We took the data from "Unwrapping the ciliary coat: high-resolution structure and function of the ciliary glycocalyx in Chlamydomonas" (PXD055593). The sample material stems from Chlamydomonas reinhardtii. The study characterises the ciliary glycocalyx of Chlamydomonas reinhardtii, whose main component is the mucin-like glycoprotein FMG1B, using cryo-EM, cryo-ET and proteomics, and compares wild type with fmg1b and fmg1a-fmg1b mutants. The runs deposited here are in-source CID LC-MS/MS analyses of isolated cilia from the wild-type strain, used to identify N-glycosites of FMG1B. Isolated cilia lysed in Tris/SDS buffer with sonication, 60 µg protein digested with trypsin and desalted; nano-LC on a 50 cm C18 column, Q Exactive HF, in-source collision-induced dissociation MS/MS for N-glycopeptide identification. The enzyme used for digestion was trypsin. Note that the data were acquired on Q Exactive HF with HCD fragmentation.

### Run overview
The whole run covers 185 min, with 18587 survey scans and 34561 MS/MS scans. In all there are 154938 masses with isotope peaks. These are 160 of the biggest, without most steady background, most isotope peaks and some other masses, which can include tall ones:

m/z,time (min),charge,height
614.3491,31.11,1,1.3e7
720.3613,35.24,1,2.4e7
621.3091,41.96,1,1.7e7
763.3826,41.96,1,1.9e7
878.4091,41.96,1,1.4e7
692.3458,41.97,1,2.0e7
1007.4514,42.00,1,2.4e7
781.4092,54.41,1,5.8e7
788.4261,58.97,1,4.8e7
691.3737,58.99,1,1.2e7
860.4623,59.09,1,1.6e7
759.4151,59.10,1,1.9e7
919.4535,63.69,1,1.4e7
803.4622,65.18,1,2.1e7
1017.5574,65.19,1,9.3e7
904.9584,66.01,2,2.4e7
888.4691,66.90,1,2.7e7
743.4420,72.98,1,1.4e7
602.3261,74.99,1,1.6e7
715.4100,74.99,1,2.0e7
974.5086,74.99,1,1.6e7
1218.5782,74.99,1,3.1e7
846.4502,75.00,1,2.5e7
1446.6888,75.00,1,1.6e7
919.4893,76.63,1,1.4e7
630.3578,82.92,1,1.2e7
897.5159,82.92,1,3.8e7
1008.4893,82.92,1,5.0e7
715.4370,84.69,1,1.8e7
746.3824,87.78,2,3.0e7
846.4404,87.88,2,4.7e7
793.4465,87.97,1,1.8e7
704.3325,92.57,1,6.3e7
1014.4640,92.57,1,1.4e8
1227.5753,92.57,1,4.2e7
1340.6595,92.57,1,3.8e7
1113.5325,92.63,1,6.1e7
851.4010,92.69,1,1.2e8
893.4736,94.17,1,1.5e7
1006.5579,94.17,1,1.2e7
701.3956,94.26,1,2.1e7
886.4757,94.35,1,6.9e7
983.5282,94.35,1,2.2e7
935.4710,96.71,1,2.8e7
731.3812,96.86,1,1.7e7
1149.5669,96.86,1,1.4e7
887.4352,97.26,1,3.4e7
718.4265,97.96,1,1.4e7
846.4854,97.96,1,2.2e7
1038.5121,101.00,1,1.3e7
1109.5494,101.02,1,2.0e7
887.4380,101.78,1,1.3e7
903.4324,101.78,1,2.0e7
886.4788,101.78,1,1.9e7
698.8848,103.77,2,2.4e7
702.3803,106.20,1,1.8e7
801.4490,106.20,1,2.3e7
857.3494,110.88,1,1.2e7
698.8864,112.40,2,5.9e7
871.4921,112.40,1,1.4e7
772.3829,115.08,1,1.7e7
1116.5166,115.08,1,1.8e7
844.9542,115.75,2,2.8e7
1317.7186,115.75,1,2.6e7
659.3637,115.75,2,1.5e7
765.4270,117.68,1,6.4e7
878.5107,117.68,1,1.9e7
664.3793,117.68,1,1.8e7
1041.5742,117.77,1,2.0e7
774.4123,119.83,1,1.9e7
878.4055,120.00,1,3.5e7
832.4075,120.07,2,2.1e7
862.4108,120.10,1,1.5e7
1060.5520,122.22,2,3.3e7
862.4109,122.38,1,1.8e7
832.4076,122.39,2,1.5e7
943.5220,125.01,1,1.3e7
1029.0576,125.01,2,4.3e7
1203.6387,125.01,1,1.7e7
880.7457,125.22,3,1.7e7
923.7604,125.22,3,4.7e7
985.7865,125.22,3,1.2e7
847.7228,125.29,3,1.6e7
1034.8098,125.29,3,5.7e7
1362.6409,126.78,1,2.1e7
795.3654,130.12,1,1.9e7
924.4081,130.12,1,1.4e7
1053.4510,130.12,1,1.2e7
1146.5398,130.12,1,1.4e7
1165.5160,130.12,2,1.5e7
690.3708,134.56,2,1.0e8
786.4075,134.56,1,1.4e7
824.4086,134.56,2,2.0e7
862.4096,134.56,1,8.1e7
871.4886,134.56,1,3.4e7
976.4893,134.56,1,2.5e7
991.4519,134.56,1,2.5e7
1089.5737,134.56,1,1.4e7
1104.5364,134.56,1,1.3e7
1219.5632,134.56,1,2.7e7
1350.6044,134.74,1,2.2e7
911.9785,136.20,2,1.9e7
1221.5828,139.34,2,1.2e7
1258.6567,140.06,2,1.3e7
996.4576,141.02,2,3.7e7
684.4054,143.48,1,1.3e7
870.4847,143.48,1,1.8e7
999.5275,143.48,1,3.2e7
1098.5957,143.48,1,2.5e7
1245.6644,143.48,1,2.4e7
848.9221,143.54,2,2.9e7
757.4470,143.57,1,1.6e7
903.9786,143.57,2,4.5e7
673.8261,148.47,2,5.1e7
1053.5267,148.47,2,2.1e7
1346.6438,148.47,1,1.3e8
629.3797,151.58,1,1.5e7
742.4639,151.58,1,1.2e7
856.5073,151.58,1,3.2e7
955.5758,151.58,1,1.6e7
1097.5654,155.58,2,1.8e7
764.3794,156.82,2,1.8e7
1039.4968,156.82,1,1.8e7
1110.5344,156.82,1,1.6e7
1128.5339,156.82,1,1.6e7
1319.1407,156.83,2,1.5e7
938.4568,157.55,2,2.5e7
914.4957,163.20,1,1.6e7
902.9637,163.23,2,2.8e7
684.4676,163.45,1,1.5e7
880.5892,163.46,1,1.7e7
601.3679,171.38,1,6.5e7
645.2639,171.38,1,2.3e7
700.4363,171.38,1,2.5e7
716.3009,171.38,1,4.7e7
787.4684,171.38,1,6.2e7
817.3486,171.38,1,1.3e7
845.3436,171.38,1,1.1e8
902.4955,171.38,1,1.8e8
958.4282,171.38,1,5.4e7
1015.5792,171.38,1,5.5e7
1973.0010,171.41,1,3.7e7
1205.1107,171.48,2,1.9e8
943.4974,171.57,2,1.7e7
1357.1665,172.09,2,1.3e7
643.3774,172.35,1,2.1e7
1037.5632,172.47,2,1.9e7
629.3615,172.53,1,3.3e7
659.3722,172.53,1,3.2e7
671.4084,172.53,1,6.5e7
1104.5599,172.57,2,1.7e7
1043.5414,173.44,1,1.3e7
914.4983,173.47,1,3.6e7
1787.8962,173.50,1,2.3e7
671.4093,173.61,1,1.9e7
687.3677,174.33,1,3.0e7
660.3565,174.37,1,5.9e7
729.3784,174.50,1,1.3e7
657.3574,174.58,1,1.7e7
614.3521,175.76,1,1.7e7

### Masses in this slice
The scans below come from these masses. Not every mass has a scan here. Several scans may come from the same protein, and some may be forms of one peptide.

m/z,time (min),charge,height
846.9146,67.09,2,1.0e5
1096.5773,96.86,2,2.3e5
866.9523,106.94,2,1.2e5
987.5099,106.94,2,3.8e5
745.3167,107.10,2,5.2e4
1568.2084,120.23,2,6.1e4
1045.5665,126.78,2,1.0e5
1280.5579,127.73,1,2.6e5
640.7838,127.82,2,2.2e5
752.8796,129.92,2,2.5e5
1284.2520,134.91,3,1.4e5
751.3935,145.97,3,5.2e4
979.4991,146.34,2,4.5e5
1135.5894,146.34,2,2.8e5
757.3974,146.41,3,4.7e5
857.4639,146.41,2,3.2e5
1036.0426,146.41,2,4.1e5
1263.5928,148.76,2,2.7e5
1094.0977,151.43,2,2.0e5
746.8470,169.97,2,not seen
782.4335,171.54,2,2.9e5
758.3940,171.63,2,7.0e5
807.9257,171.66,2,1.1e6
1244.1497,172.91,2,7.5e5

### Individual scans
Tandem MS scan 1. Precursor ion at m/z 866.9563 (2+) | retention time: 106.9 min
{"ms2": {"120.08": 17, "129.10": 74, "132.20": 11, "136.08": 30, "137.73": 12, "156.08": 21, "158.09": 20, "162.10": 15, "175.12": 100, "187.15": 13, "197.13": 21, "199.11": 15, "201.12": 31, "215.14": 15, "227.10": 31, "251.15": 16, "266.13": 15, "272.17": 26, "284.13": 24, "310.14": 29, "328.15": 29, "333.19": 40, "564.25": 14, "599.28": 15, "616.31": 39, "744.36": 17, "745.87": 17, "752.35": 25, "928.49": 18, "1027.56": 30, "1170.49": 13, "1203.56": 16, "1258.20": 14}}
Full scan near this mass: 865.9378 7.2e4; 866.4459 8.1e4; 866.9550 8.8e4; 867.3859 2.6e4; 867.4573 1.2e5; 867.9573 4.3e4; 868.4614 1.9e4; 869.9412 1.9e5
Assignments:
y1 +R 175.12
y3 +AS 333.19
y6 +PAD 616.31
y7 +Q 744.36
y9 +LA 928.49
y10 +V 1027.56
b2 +PE 227.10
b3 +T 328.15
y1-NH3 158.09
y6-NH3 599.28
b3-H2O 310.14
a2 199.11
TL-CO internal 187.15
TL-H2O internal 197.13
TL internal 215.14
LH internal 251.15
HQ internal 266.13
PAD internal 284.13
Top hit: PETLHQVLAQPADASR, probability 99%
Protein: Cilia- and flagella-associated protein 46 (CFAP46, A8ICS9)

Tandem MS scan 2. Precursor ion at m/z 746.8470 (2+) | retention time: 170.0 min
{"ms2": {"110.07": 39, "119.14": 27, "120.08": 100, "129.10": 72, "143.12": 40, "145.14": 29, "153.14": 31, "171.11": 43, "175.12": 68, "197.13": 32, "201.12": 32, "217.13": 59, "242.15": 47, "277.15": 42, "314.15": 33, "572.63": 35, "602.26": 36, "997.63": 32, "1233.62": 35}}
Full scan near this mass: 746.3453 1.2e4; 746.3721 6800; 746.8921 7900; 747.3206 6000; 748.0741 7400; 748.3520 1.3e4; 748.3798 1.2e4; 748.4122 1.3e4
Assignments: -
Top hit: no confident match

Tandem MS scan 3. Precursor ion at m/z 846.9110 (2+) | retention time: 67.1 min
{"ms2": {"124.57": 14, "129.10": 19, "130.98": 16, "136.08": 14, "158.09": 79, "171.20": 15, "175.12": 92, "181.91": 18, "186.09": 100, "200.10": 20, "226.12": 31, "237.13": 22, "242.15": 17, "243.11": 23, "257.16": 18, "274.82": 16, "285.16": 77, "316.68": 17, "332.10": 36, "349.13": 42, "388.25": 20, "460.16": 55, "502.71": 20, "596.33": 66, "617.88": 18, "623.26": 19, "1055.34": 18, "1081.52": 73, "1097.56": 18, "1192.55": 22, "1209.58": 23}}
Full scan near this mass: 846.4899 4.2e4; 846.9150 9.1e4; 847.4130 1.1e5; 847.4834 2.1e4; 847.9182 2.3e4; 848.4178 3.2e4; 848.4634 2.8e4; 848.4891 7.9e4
Assignments:
y1 +R 175.12
y5 596.33
y9 1081.52
y10 +Q 1209.58
b2 +NA 186.09
b3 +V 285.16
y10-NH3 1192.55
a2 158.09
a3 257.16
AQ internal 200.10
QP internal 226.12
HV internal 237.13
AVA internal 242.15
PWSDH internal 623.26
Top hit: NAVAQQPWSDHVGQR, probability 90%
Protein: GH16 domain-containing protein (CHLRE_12g509200v5, A0A2K3D2P5)

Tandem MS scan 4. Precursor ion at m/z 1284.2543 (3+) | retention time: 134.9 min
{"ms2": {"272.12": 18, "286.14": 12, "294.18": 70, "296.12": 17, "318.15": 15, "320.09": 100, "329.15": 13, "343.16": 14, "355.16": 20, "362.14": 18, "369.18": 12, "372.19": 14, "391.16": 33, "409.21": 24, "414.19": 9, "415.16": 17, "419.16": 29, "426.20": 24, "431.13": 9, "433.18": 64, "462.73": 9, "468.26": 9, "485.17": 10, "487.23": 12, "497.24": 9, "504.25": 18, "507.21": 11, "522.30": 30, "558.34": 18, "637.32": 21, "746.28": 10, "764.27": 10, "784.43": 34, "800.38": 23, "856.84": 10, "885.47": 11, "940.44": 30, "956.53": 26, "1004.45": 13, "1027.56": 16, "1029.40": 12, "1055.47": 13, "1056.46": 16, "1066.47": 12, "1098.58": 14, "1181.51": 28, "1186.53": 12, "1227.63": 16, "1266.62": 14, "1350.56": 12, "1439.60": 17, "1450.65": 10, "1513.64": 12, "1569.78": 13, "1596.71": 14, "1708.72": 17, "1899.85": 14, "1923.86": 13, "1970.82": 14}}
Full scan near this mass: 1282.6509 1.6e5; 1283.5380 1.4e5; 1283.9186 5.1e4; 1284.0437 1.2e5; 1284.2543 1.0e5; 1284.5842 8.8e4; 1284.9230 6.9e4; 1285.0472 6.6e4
Assignments:
y6 558.34
y8 +PE 784.43
y9 +T 885.47
y10 +A 956.53
y11 +A 1027.56
y12 +A 1098.58
y13 +E 1227.63
y17 1569.78
b10 1066.47
b11 +D 1181.51
b13 +EE 1439.60
b16 +GPD 1708.72
y21-H2O 2+ 940.44
AAE internal 272.12
AGAE internal 329.15
AAAE internal 343.16
PEGA internal 355.16
PAGAE internal 426.20
Top hit: RPPAGAEEEEDEEGPDTAAADAAAEAAEAAATPEGAAALR selected as M+2, probability 90%
Protein: Cilia- and flagella-associated protein 46 (CFAP46, A8ICS9)

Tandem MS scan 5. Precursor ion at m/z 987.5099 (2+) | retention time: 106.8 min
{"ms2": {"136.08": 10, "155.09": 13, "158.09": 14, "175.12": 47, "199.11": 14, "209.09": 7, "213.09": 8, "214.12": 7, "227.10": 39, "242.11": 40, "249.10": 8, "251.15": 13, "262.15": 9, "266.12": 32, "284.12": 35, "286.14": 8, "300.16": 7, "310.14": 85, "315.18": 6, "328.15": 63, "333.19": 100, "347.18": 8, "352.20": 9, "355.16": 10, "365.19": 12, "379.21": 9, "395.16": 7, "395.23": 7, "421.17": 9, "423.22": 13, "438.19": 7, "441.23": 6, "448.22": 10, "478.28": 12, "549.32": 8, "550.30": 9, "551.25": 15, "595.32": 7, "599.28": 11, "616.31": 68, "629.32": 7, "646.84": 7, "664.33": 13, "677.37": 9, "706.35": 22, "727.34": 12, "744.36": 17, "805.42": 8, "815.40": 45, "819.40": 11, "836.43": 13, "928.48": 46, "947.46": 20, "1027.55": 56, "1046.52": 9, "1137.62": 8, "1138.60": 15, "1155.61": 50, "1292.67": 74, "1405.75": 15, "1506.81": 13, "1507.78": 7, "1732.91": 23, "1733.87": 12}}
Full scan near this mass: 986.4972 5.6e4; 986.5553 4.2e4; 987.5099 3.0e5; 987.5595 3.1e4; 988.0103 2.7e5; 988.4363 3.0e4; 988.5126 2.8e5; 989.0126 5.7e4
Against scan 1, the neutral mass is about 241.11 Da heavier. The two peak together, so the shorter may have broken off the longer in the ion source. Recurring here: that scan's y1, y3, y6, y7, y9 and y10.
Assignments:
y1 +R 175.12
y2 +S 262.15
y3 +A 333.19
y4 +D 448.22
y6 +PA 616.31
y7 +Q 744.36
y8 +A 815.40
y9 +L 928.48
y10 +V 1027.55
y11 +Q 1155.61
y12 +H 1292.67
y12 2+ 646.84
y13 +L 1405.75
y14 +T 1506.81
y16 +PE 1732.91
b2 +[+42.0106]-AQ 242.11
b7 819.40
b8 +Q 947.46
b9 +V 1046.52
y1-NH3 158.09
y3-H2O 315.18
y6-NH3 599.28
y7-NH3 727.34
y11-NH3 1138.60
b5-H2O 551.25
b6-H2O 664.33
a2 214.12
PE-CO internal 199.11
PE-H2O internal 209.09
PE internal 227.10
LH internal 251.15
HQ internal 266.12
PAD internal 284.12
PET-H2O internal 310.14
PET internal 328.15
TLH internal 352.20
QPE internal 355.16
HQV internal 365.19
LHQ internal 379.21
PETL internal 441.23
LHQV internal 478.28
PETLHQ internal 706.35
Top hit: [+42.0106]-AQPETLHQVLAQPADASR, probability 99%
Protein: Cilia- and flagella-associated protein 46 (CFAP46, A8ICS9)

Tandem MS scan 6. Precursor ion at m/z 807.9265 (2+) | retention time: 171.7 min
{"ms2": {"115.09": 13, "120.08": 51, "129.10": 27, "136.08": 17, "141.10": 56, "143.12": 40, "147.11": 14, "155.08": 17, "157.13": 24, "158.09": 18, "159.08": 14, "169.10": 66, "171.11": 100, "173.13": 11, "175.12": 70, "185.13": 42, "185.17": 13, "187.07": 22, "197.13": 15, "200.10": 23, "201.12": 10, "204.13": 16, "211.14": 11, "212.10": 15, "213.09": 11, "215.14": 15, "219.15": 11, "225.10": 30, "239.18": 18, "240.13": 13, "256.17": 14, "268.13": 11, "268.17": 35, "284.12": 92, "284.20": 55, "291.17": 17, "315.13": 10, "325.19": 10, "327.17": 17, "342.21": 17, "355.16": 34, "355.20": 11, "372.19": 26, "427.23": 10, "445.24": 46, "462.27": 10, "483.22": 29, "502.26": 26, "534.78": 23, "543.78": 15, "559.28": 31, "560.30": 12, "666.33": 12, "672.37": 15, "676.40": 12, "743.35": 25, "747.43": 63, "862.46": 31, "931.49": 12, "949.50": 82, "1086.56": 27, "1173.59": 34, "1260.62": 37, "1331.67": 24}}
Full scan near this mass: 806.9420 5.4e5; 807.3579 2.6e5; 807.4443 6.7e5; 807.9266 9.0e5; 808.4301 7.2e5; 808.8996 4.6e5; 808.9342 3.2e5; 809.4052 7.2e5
Assignments:
y1 +R 175.12
y4 +SSL 462.27
y6 +TL 676.40
y7 +A 747.43
y8 +D 862.46
y9 +S 949.50
y10 +H 1086.56
y10 2+ 543.78
y11 +S 1173.59
y12 +S 1260.62
y13 +A 1331.67
y13 2+ 666.33
b2 +VA 171.11
b3 +L 284.20
y1-NH3 158.09
y4-NH3 445.24
y9-H2O 931.49
y10-H2O 2+ 534.78
a2 143.12
AL-CO internal 157.13
AS internal 159.08
LS-CO internal 173.13
AL internal 185.13
DA internal 187.07
TL-H2O internal 197.13
LS internal 201.12
TL internal 215.14
SH internal 225.10
ALA internal 256.17
Top hit: VALASSHSDATLSSLR, probability 99%
Protein: Flagellar radial spoke protein 2 (RSP2, Q6UBQ3)

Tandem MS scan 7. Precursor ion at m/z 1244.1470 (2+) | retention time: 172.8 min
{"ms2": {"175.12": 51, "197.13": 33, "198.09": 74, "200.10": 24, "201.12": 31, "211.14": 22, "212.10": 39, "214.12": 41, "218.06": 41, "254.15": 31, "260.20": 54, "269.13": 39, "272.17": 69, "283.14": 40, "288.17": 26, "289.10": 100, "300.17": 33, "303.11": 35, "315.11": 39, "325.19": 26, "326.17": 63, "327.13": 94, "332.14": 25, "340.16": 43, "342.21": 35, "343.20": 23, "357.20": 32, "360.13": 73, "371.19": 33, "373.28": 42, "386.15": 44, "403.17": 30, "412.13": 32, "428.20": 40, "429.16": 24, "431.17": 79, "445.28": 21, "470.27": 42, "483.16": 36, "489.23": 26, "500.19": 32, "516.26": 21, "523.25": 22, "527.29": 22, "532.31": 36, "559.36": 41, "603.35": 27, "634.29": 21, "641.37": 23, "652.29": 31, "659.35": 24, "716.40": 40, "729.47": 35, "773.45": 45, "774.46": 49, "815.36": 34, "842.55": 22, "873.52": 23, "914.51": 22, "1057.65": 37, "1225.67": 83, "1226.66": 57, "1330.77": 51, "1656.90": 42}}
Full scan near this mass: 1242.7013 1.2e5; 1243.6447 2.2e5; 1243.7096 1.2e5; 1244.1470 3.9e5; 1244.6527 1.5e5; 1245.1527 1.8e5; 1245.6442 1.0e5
Assignments:
y2 +LK 260.20
y3 +L 373.28
y4 +W 559.36
y6 +GL 729.47
y7 +L 842.55
y11 1330.77
y14 +PND 1656.90
b2 +GC[+57.0215] 218.06
b3 +A 289.10
b4 +A 360.13
b5 +A 431.17
a4 332.14
a5 403.17
AAA internal 214.12
C[+57.0215]AA internal 303.11
PVE internal 326.17
PND internal 327.13
QPN internal 340.16
PVEY internal 489.23
PNDPV internal 523.25
PNDPVE internal 652.29
Top hit: GC[+57.0215]AAAISAQPNDPVEYLGLWLLK selected as M+1, probability 95%
Protein: Flagellar radial spoke protein 2 (RSP2, Q6UBQ3)

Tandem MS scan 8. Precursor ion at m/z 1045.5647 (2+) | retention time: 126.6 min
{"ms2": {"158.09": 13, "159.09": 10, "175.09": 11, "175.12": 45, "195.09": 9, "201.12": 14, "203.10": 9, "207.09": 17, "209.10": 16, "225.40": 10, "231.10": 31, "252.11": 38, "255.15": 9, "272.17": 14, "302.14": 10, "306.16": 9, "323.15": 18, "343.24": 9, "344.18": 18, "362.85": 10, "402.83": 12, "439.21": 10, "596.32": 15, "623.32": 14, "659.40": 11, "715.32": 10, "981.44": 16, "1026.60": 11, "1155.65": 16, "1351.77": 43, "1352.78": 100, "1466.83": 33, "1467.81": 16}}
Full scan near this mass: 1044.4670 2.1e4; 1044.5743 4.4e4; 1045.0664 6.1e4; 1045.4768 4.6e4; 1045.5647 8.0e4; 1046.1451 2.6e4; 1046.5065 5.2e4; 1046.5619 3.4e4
Assignments:
y1 +R 175.12
y10 1026.60
y11 +E 1155.65
y13 +PV 1351.77
b2 +TE 231.10
b3 +L 344.18
b6 +AAH 623.32
y1-NH3 158.09
a2 203.10
AHN internal 323.15
y13 M+1 1352.78
Top hit: TELAAHNPVEAVALVQAAQR selected as M+2, probability 55%; TELAAHN[+0.9840]PVEAVALVQAAQR selected as M+1, probability 35%
Deamidation and a 13C precursor both add about 1 Da.
Protein: Cilia- and flagella-associated protein 46 (CFAP46, A8ICS9)

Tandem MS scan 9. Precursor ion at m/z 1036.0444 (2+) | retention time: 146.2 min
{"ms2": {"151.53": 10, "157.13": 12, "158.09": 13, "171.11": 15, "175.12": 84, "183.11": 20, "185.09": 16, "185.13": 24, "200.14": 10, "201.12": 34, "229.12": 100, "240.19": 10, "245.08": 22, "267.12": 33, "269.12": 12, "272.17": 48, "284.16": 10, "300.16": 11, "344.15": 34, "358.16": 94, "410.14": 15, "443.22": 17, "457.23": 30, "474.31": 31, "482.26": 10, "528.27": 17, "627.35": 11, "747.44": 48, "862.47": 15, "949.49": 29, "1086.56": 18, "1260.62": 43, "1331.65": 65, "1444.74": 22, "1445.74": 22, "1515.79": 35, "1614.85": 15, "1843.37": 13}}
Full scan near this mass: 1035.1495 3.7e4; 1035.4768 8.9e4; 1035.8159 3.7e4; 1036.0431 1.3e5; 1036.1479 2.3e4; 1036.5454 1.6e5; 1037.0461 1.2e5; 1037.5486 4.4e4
Relative to scan 6, the neutral mass is about 456.24 Da heavier. Shared peaks include that scan's y1, y7, y8, y9, y10, y12 and y13.
Assignments:
y1 +R 175.12
y7 747.44
y8 +D 862.47
y9 +S 949.49
y10 +H 1086.56
y12 +SS 1260.62
y13 +A 1331.65
y14 +L 1444.74
y15 +A 1515.79
y16 +V 1614.85
b2 +LD 229.12
b3 +E 358.16
b4 +V 457.23
y1-NH3 158.09
a2 201.12
AL-CO internal 157.13
VA internal 171.11
AL internal 185.13
DE internal 245.08
DEV internal 344.15
DEVV internal 443.22
y14 M+1 1445.74
Top hit: LDEVVALASSHSDATLSSLR, probability 99%
Protein: Flagellar radial spoke protein 2 (RSP2, Q6UBQ3)

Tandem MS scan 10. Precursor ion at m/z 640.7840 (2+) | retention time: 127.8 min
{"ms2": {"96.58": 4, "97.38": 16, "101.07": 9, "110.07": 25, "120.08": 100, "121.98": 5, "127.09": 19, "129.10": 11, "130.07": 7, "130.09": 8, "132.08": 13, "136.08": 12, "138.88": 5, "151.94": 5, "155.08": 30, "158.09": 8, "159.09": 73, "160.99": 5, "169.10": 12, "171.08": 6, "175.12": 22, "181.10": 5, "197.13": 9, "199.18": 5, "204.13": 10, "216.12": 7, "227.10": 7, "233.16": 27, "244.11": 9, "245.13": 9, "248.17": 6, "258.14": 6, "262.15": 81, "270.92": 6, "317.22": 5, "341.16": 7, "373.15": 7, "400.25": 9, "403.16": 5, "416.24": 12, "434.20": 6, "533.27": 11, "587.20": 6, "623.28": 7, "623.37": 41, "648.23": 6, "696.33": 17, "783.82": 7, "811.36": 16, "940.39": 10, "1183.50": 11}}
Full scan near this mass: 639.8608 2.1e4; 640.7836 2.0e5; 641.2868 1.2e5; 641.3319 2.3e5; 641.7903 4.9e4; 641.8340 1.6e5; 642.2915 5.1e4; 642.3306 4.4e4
Assignments:
y1 +R 175.12
y2 +S 262.15
y4 +GD 434.20
y5 +V 533.27
y6 +Y 696.33
y7 +D 811.36
y8 +E 940.39
y10 +GW 1183.50
b2 +PG 155.08
b3 +W 341.16
y1-NH3 158.09
y2-NH3 245.13
a2 127.09
GW-CO internal 216.12
GW internal 244.11
GWE internal 373.15
imm. Y 136.08
imm. W 159.09
Top hit: PGWEDYVGDSR, probability 99%
Protein: GH16 domain-containing protein (CHLRE_12g509200v5, A0A2K3D2P5)

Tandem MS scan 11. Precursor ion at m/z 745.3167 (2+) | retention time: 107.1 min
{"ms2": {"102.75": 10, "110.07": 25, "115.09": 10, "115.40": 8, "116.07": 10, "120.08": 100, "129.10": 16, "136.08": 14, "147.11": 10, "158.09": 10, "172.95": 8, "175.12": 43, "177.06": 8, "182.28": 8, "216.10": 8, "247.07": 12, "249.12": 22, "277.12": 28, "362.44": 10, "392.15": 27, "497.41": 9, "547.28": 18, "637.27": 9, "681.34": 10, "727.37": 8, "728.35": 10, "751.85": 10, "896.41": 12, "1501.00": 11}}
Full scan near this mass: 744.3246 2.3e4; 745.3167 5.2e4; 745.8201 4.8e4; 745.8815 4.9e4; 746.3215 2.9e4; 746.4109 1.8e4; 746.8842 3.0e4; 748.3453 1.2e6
Assignments:
y1 +R 175.12
y5 547.28
y8 +AYD 896.41
b2 +FE 277.12
b3 +D 392.15
y1-NH3 158.09
a2 249.12
DM internal 247.07
imm. F 120.08
imm. Y 136.08
Top hit: FEDMAAYDATAER, probability 80%
Protein: Flagellar radial spoke protein 2 (RSP2, Q6UBQ3), if the peptide is right

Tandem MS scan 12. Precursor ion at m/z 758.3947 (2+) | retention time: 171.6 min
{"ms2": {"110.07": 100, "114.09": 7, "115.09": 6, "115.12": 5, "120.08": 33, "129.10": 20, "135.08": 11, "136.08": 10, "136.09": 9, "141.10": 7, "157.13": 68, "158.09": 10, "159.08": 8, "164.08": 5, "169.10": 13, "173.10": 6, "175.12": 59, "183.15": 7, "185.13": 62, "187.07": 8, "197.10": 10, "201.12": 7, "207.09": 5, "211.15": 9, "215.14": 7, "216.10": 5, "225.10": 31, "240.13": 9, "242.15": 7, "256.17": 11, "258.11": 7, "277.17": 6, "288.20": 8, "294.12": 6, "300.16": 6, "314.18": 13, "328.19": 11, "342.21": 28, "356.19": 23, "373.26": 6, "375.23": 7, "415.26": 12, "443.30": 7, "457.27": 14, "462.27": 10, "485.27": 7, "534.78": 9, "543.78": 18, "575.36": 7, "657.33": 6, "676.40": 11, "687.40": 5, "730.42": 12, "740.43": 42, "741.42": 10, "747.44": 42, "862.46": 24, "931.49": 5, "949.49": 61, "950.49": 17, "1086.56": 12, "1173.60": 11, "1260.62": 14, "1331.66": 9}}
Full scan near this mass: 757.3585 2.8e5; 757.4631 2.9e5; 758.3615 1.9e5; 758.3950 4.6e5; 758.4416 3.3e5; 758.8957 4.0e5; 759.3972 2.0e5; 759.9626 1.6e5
Against scan 6, this peptide measures about 99.06 Da lighter. The two peak together, so the shorter may have broken off the longer in the ion source. Shared peaks include scan 6's y6, y7, y8, y9, y10, y10 2+, y12 and y13. Shifted by that mass: that scan's b3 to 185.13 (b2 here).
Assignments:
y1 +R 175.12
y2 +L 288.20
y3 +S 375.23
y4 +S 462.27
y6 +TL 676.40
y7 +A 747.44
y8 +D 862.46
y9 +S 949.49
y10 +H 1086.56
y10 2+ 543.78
y12 +SS 1260.62
y13 +A 1331.66
b2 +AL 185.13
b3 +A 256.17
y1-NH3 158.09
y9-H2O 931.49
y10-H2O 2+ 534.78
a2 157.13
AS internal 159.08
DA internal 187.07
SH-CO internal 197.10
LS internal 201.12
SH-H2O internal 207.09
TL internal 215.14
SH internal 225.10
imm. H 110.07
Top hit: ALASSHSDATLSSLR, probability 99%
Protein: Flagellar radial spoke protein 2 (RSP2, Q6UBQ3)

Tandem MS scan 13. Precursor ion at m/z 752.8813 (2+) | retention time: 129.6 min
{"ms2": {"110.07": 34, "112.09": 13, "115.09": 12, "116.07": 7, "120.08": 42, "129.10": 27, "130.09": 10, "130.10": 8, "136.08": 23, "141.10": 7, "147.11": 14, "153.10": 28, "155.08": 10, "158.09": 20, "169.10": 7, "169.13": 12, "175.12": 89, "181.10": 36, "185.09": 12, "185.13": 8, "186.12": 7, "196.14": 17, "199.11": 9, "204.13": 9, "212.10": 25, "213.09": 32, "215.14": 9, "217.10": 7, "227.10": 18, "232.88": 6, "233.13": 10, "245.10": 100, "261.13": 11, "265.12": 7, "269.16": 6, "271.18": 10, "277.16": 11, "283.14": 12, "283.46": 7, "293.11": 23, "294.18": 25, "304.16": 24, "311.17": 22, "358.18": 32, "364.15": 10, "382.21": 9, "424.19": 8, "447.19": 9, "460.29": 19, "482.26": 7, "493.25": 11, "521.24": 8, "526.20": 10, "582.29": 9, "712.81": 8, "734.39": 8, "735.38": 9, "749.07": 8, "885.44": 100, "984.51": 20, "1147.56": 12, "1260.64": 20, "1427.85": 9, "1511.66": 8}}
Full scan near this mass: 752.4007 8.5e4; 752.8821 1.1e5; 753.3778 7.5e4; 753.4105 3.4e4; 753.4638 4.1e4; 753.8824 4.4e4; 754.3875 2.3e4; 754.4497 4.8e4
Assignments:
y1 +R 175.12
y2 +E 304.16
y8 885.44
y9 +V 984.51
y10 +Y 1147.56
b2 +PM[+15.9949] 245.10
b3 +L 358.18
b4 +Y 521.24
y1-NH3 158.09
b2-CH4SO 181.10
b3-CH4SO 294.18
a2 217.10
a4 493.25
VPN internal 311.17
PNVA internal 382.21
PNVAAE internal 582.29
imm. R-NH3 112.09
imm. Y 136.08
Top hit: PM[+15.9949]LYVPNVAAEER, probability 99%
Protein: Flagellar radial spoke protein 2 (RSP2, Q6UBQ3)

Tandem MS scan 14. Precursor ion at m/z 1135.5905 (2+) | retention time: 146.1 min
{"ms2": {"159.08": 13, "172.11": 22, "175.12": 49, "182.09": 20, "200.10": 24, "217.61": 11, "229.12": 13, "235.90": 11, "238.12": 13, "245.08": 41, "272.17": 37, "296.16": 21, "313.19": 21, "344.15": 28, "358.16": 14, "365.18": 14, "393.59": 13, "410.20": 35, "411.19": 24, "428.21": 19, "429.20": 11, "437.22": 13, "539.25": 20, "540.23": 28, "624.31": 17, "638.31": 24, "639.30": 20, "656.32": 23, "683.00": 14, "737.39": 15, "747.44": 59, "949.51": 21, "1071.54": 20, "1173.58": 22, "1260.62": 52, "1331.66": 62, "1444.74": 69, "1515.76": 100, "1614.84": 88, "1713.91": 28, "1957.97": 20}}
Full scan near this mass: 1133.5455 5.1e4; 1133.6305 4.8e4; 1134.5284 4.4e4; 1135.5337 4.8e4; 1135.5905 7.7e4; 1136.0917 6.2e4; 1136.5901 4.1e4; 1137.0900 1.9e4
Compared with scan 9, this peptide measures about 199.09 Da heavier. The peaks in common include scan 9's y1, y7, y9, y12, y13, y14, y15 and y16. Moved by the same mass: that scan's b2 to 428.21 (b4 here), b4 to 656.32 (b6 here).
Assignments:
y1 +R 175.12
y7 747.44
y9 +SD 949.51
y11 +SH 1173.58
y12 +S 1260.62
y13 +A 1331.66
y14 +L 1444.74
y15 +A 1515.76
y16 +V 1614.84
y17 +V 1713.91
y19 +DE 1957.97
y21 2+ +AL 1071.54
b2 +QA 200.10
b3 +L 313.19
b4 +D 428.21
b6 +EV 656.32
b2-H2O 182.09
b3-NH3 296.16
b4-H2O 410.20
b4-NH3 411.19
b5-H2O 539.25
b5-NH3 540.23
b6-H2O 638.31
b6-NH3 639.30
b7-H2O 737.39
a2 172.11
AS internal 159.08
LD internal 229.12
DE internal 245.08
DEV internal 344.15
LDE internal 358.16
Top hit: QALDEVVALASSHSDATLSSLR, probability 99%
Protein: Flagellar radial spoke protein 2 (RSP2, Q6UBQ3)

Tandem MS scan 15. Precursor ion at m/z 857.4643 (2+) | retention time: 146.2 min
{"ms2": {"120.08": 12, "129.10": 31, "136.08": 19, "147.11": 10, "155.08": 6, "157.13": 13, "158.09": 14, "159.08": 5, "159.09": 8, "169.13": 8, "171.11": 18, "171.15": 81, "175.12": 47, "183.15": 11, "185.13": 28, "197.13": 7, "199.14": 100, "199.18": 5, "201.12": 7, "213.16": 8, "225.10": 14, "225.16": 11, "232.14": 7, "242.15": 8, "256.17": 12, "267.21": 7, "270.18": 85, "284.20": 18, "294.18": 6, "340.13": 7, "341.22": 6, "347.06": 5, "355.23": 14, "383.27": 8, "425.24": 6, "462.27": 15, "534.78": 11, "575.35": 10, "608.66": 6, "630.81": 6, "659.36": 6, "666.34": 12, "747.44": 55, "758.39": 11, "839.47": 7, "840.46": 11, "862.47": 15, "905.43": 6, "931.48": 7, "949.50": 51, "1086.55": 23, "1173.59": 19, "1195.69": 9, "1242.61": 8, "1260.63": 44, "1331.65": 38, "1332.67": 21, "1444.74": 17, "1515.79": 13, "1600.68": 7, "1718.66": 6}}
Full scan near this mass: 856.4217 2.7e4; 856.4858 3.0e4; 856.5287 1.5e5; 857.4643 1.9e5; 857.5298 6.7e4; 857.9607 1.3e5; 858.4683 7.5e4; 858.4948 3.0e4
Against scan 6, the neutral mass is about 99.08 Da heavier. The peaks in common include scan 6's y7, y8, y9, y10, y11, y12, y13 and y13 2+. Shifted by that mass: scan 6's b2 to 270.18 (b3 here), b3 to 383.27 (b4 here).
Assignments:
y1 +R 175.12
y4 +SSL 462.27
y5 +L 575.35
y7 +AT 747.44
y8 +D 862.47
y9 +S 949.50
y10 +H 1086.55
y11 +S 1173.59
y12 +S 1260.63
y12 2+ 630.81
y13 +A 1331.65
y13 2+ 666.34
y14 +L 1444.74
y15 +A 1515.79
y15 2+ 758.39
b2 +VV 199.14
b3 +A 270.18
b4 +L 383.27
y1-NH3 158.09
y9-H2O 931.48
y10-H2O 2+ 534.78
y12-H2O 1242.61
a2 171.15
AL-CO internal 157.13
AS internal 159.08
VA internal 171.11
AL internal 185.13
LS internal 201.12
SH internal 225.10
ALA internal 256.17
VAL internal 284.20
HSD internal 340.13
VALA internal 355.23
Top hit: VVALASSHSDATLSSLR, probability 99%
Protein: Flagellar radial spoke protein 2 (RSP2, Q6UBQ3)

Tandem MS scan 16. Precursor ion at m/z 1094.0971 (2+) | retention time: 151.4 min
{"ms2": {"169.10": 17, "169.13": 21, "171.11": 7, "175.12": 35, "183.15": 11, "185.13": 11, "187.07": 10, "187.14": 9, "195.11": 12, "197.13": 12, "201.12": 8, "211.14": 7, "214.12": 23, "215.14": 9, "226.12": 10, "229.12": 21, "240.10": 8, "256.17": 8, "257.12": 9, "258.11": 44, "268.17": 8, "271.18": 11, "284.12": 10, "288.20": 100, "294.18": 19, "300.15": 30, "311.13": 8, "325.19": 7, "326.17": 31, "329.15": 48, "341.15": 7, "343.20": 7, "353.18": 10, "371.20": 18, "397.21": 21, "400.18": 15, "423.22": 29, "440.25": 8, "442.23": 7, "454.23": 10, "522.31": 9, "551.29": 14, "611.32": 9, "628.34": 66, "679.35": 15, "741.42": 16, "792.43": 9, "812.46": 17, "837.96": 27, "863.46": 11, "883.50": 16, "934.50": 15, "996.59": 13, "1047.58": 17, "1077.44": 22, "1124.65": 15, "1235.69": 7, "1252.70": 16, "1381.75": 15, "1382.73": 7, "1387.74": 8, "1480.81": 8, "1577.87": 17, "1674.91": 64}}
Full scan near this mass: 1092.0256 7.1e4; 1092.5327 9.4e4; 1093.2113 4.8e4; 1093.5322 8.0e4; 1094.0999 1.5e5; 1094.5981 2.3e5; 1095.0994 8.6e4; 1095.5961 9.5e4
Assignments:
y1 +R 175.12
y2 +L 288.20
y5 +PQD 628.34
y6 +L 741.42
y7 +A 812.46
y8 +A 883.50
y9 +L 996.59
y10 +Q 1124.65
y11 +Q 1252.70
y12 +E 1381.75
y13 +V 1480.81
y14 +P 1577.87
y15 +P 1674.91
y15 2+ 837.96
b2 +LD 229.12
b3 +A 300.15
b4 +A 371.20
b5 +A 442.23
y2-NH3 271.18
y5-NH3 611.32
y11-NH3 1235.69
b4-H2O 353.18
a2 201.12
a4 343.20
AP internal 169.10
PV-CO internal 169.13
LP-CO internal 183.15
LA internal 185.13
DA internal 187.07
PP internal 195.11
PV internal 197.13
LP internal 211.14
AAA internal 214.12
PQ internal 226.12
EQ-H2O internal 240.10
LAA internal 256.17
QQ internal 257.12
EQ internal 258.11
PPV internal 294.18
PVE internal 326.17
DAAA internal 329.15
PQD internal 341.15
PPVE internal 423.22
PVEQ internal 454.23
PPVEQ internal 551.29
PPVEQQ internal 679.35
Top hit: LDAAAAPPVEQQLAALPQDLR, probability 99%
Protein: Cilia- and flagella-associated protein 46 (CFAP46, A8ICS9)

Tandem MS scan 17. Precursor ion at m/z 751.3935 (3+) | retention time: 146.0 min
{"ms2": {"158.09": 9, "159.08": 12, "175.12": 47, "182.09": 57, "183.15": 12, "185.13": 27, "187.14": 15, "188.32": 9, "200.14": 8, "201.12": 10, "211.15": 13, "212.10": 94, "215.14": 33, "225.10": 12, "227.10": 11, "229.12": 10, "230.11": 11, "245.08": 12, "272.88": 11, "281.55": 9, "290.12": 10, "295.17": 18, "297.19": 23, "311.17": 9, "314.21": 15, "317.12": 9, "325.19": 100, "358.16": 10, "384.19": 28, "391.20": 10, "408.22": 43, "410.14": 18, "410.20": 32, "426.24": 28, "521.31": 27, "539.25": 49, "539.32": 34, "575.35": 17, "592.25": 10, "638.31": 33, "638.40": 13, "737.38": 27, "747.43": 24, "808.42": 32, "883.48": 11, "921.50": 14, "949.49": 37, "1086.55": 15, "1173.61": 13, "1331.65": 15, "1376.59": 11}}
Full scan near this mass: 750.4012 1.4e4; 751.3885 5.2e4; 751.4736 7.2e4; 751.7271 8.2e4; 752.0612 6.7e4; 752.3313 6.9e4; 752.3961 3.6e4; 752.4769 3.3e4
Assignments:
y1 +R 175.12
y5 575.35
y7 +AT 747.43
y9 +SD 949.49
y10 +H 1086.55
y13 +ASS 1331.65
b4 410.20
b5 +E 539.25
b6 +V 638.31
b7 +V 737.38
b8 +A 808.42
b9 +L 921.50
y1-NH3 158.09
b2-H2O 182.09
b3-H2O 295.17
Top hit: QALD[-18.0106]EVVALASSHSDATLSSLR, probability 35%; QALDE[-18.0106]VVALASSHSDATLSSLR, probability 30%; QALDEVVALAS[-18.0106]SHSDATLSSLR, probability 10%; QALDEVVALASS[-18.0106]HSDATLSSLR, probability 10%
These differ only in where the modification sits.
Protein: Flagellar radial spoke protein 2 (RSP2, Q6UBQ3), if the peptide is right

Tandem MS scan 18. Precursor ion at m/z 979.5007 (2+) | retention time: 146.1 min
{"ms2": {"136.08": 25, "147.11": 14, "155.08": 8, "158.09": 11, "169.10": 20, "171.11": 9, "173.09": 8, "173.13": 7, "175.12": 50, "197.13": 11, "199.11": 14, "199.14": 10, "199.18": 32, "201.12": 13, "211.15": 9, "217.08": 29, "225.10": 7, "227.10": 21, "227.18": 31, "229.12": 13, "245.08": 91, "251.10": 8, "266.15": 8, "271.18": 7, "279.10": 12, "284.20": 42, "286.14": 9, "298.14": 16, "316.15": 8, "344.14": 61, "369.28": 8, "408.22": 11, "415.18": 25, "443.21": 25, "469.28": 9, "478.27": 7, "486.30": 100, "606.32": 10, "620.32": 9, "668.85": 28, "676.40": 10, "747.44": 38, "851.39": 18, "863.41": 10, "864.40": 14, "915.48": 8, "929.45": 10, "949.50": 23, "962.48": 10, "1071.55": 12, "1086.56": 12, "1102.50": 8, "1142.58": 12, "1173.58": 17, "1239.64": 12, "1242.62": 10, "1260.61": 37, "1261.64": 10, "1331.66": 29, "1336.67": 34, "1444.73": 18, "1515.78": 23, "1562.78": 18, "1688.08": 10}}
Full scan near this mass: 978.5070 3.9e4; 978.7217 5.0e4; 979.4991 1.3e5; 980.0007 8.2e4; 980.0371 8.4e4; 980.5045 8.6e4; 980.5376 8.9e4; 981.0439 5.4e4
Compared with scan 9, the neutral mass is about 113.09 Da lighter. Recurring here: that scan's y1, y7, y9, y10, y12, y13, y14 and y15. Moved by the same mass: that scan's b3 to 245.08 (b2 here), b4 to 344.14 (b3 here).
Assignments:
y1 +R 175.12
y6 676.40
y7 +A 747.44
y9 +SD 949.50
y10 +H 1086.56
y11 +S 1173.58
y12 +S 1260.61
y13 +A 1331.66
y14 +L 1444.73
y15 +A 1515.78
b2 +DE 245.08
b3 +V 344.14
b4 +V 443.21
y1-NH3 158.09
y2-NH3 271.18
y12-H2O 1242.62
a2 217.08
a3 316.15
AT-H2O internal 155.08
VA internal 171.11
AT internal 173.09
LS-CO internal 173.13
VV internal 199.14
LS internal 201.12
SH internal 225.10
EV internal 229.12
VAL internal 284.20
Top hit: DEVVALASSHSDATLSSLR, probability 99%
Protein: Flagellar radial spoke protein 2 (RSP2, Q6UBQ3)

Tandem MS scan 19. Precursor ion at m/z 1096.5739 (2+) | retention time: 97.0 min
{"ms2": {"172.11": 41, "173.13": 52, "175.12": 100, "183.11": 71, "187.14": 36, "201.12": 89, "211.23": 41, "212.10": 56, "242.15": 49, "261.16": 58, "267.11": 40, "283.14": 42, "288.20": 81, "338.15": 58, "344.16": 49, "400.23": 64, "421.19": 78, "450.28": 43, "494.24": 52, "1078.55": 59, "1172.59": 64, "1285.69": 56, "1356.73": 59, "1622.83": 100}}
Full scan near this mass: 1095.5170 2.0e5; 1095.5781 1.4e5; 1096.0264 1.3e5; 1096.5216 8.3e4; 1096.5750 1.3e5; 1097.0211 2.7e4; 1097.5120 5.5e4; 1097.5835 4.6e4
Assignments:
y1 +R 175.12
y4 +PGA 400.23
y12 1172.59
y13 +I 1285.69
y14 +A 1356.73
y16 +HE 1622.83
b2 +QL 242.15
QPG internal 283.14
HEA internal 338.15
Top hit: QLQTVHEAITASLSGQQPGAR, probability 90%
Protein: Cilia- and flagella-associated protein 46 (CFAP46, A8ICS9)

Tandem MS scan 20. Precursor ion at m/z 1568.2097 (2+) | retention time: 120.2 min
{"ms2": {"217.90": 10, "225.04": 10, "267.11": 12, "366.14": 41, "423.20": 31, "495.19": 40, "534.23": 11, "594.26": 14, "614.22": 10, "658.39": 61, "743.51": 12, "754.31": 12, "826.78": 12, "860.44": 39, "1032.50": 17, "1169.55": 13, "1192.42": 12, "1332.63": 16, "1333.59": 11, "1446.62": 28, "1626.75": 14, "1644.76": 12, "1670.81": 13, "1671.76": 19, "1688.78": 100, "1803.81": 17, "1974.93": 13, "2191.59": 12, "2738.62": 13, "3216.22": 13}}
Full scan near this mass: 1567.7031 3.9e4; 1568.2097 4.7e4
Assignments: -
Top hit: not identified

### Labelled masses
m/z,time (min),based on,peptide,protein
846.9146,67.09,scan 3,NAVAQQPWSDHVGQR,GH16 domain-containing protein (A0A2K3D2P5)
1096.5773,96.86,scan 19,QLQTVHEAITASLSGQQPGAR,CFAP46
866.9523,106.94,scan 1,PETLHQVLAQPADASR,CFAP46
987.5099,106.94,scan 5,[+42.0106]-AQPETLHQVLAQPADASR,CFAP46
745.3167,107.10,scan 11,FEDMAAYDATAER (uncertain),"RSP2, if the peptide is right"
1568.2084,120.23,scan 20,unknown,-
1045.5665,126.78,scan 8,TELAAHNPVEAVALVQAAQR selected as M+2 (uncertain),CFAP46
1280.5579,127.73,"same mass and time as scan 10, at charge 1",PGWEDYVGDSR,GH16 domain-containing protein (A0A2K3D2P5)
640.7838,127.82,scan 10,PGWEDYVGDSR,GH16 domain-containing protein (A0A2K3D2P5)
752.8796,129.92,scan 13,PM[+15.9949]LYVPNVAAEER,RSP2
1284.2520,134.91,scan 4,RPPAGAEEEEDEEGPDTAAADAAAEAAEAAATPEGAAALR selected as M+2,CFAP46
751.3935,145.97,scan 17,QALD[-18.0106]EVVALASSHSDATLSSLR (only a guess),"RSP2, if the peptide is right"
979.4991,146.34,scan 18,DEVVALASSHSDATLSSLR,RSP2
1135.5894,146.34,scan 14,QALDEVVALASSHSDATLSSLR,RSP2
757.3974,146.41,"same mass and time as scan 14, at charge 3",QALDEVVALASSHSDATLSSLR,RSP2
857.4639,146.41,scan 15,VVALASSHSDATLSSLR,RSP2
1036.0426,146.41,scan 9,LDEVVALASSHSDATLSSLR,RSP2
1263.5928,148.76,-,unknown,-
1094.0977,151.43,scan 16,LDAAAAPPVEQQLAALPQDLR,CFAP46
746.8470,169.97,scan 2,unknown,-
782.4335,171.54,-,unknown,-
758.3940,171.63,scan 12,ALASSHSDATLSSLR,RSP2
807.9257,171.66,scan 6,VALASSHSDATLSSLR,RSP2
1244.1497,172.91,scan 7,GC[+57.0215]AAAISAQPNDPVEYLGLWLLK selected as M+1,RSP2

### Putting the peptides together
- Scans 1, 4, 5, 8, 16 and 19: 6 peptides of Cilia- and flagella-associated protein 46 (CFAP46, A8ICS9). These scans cover residues 2-19, 22-42, 1761-1780, 2082-2121 and 2235-2255 of its 2784 residues.
- Scans 3 and 10: 2 peptides of GH16 domain-containing protein (CHLRE_12g509200v5, A0A2K3D2P5). These scans cover residues 143-157 and 391-401 of its 534 residues.
- Scans 6, 7, 9, 12, 13, 14, 15 and 18: 8 peptides of Flagellar radial spoke protein 2 (RSP2, Q6UBQ3). These scans cover residues 24-46, 248-260 and 463-484 of its 738 residues. Scans 11 and 17 may belong here too.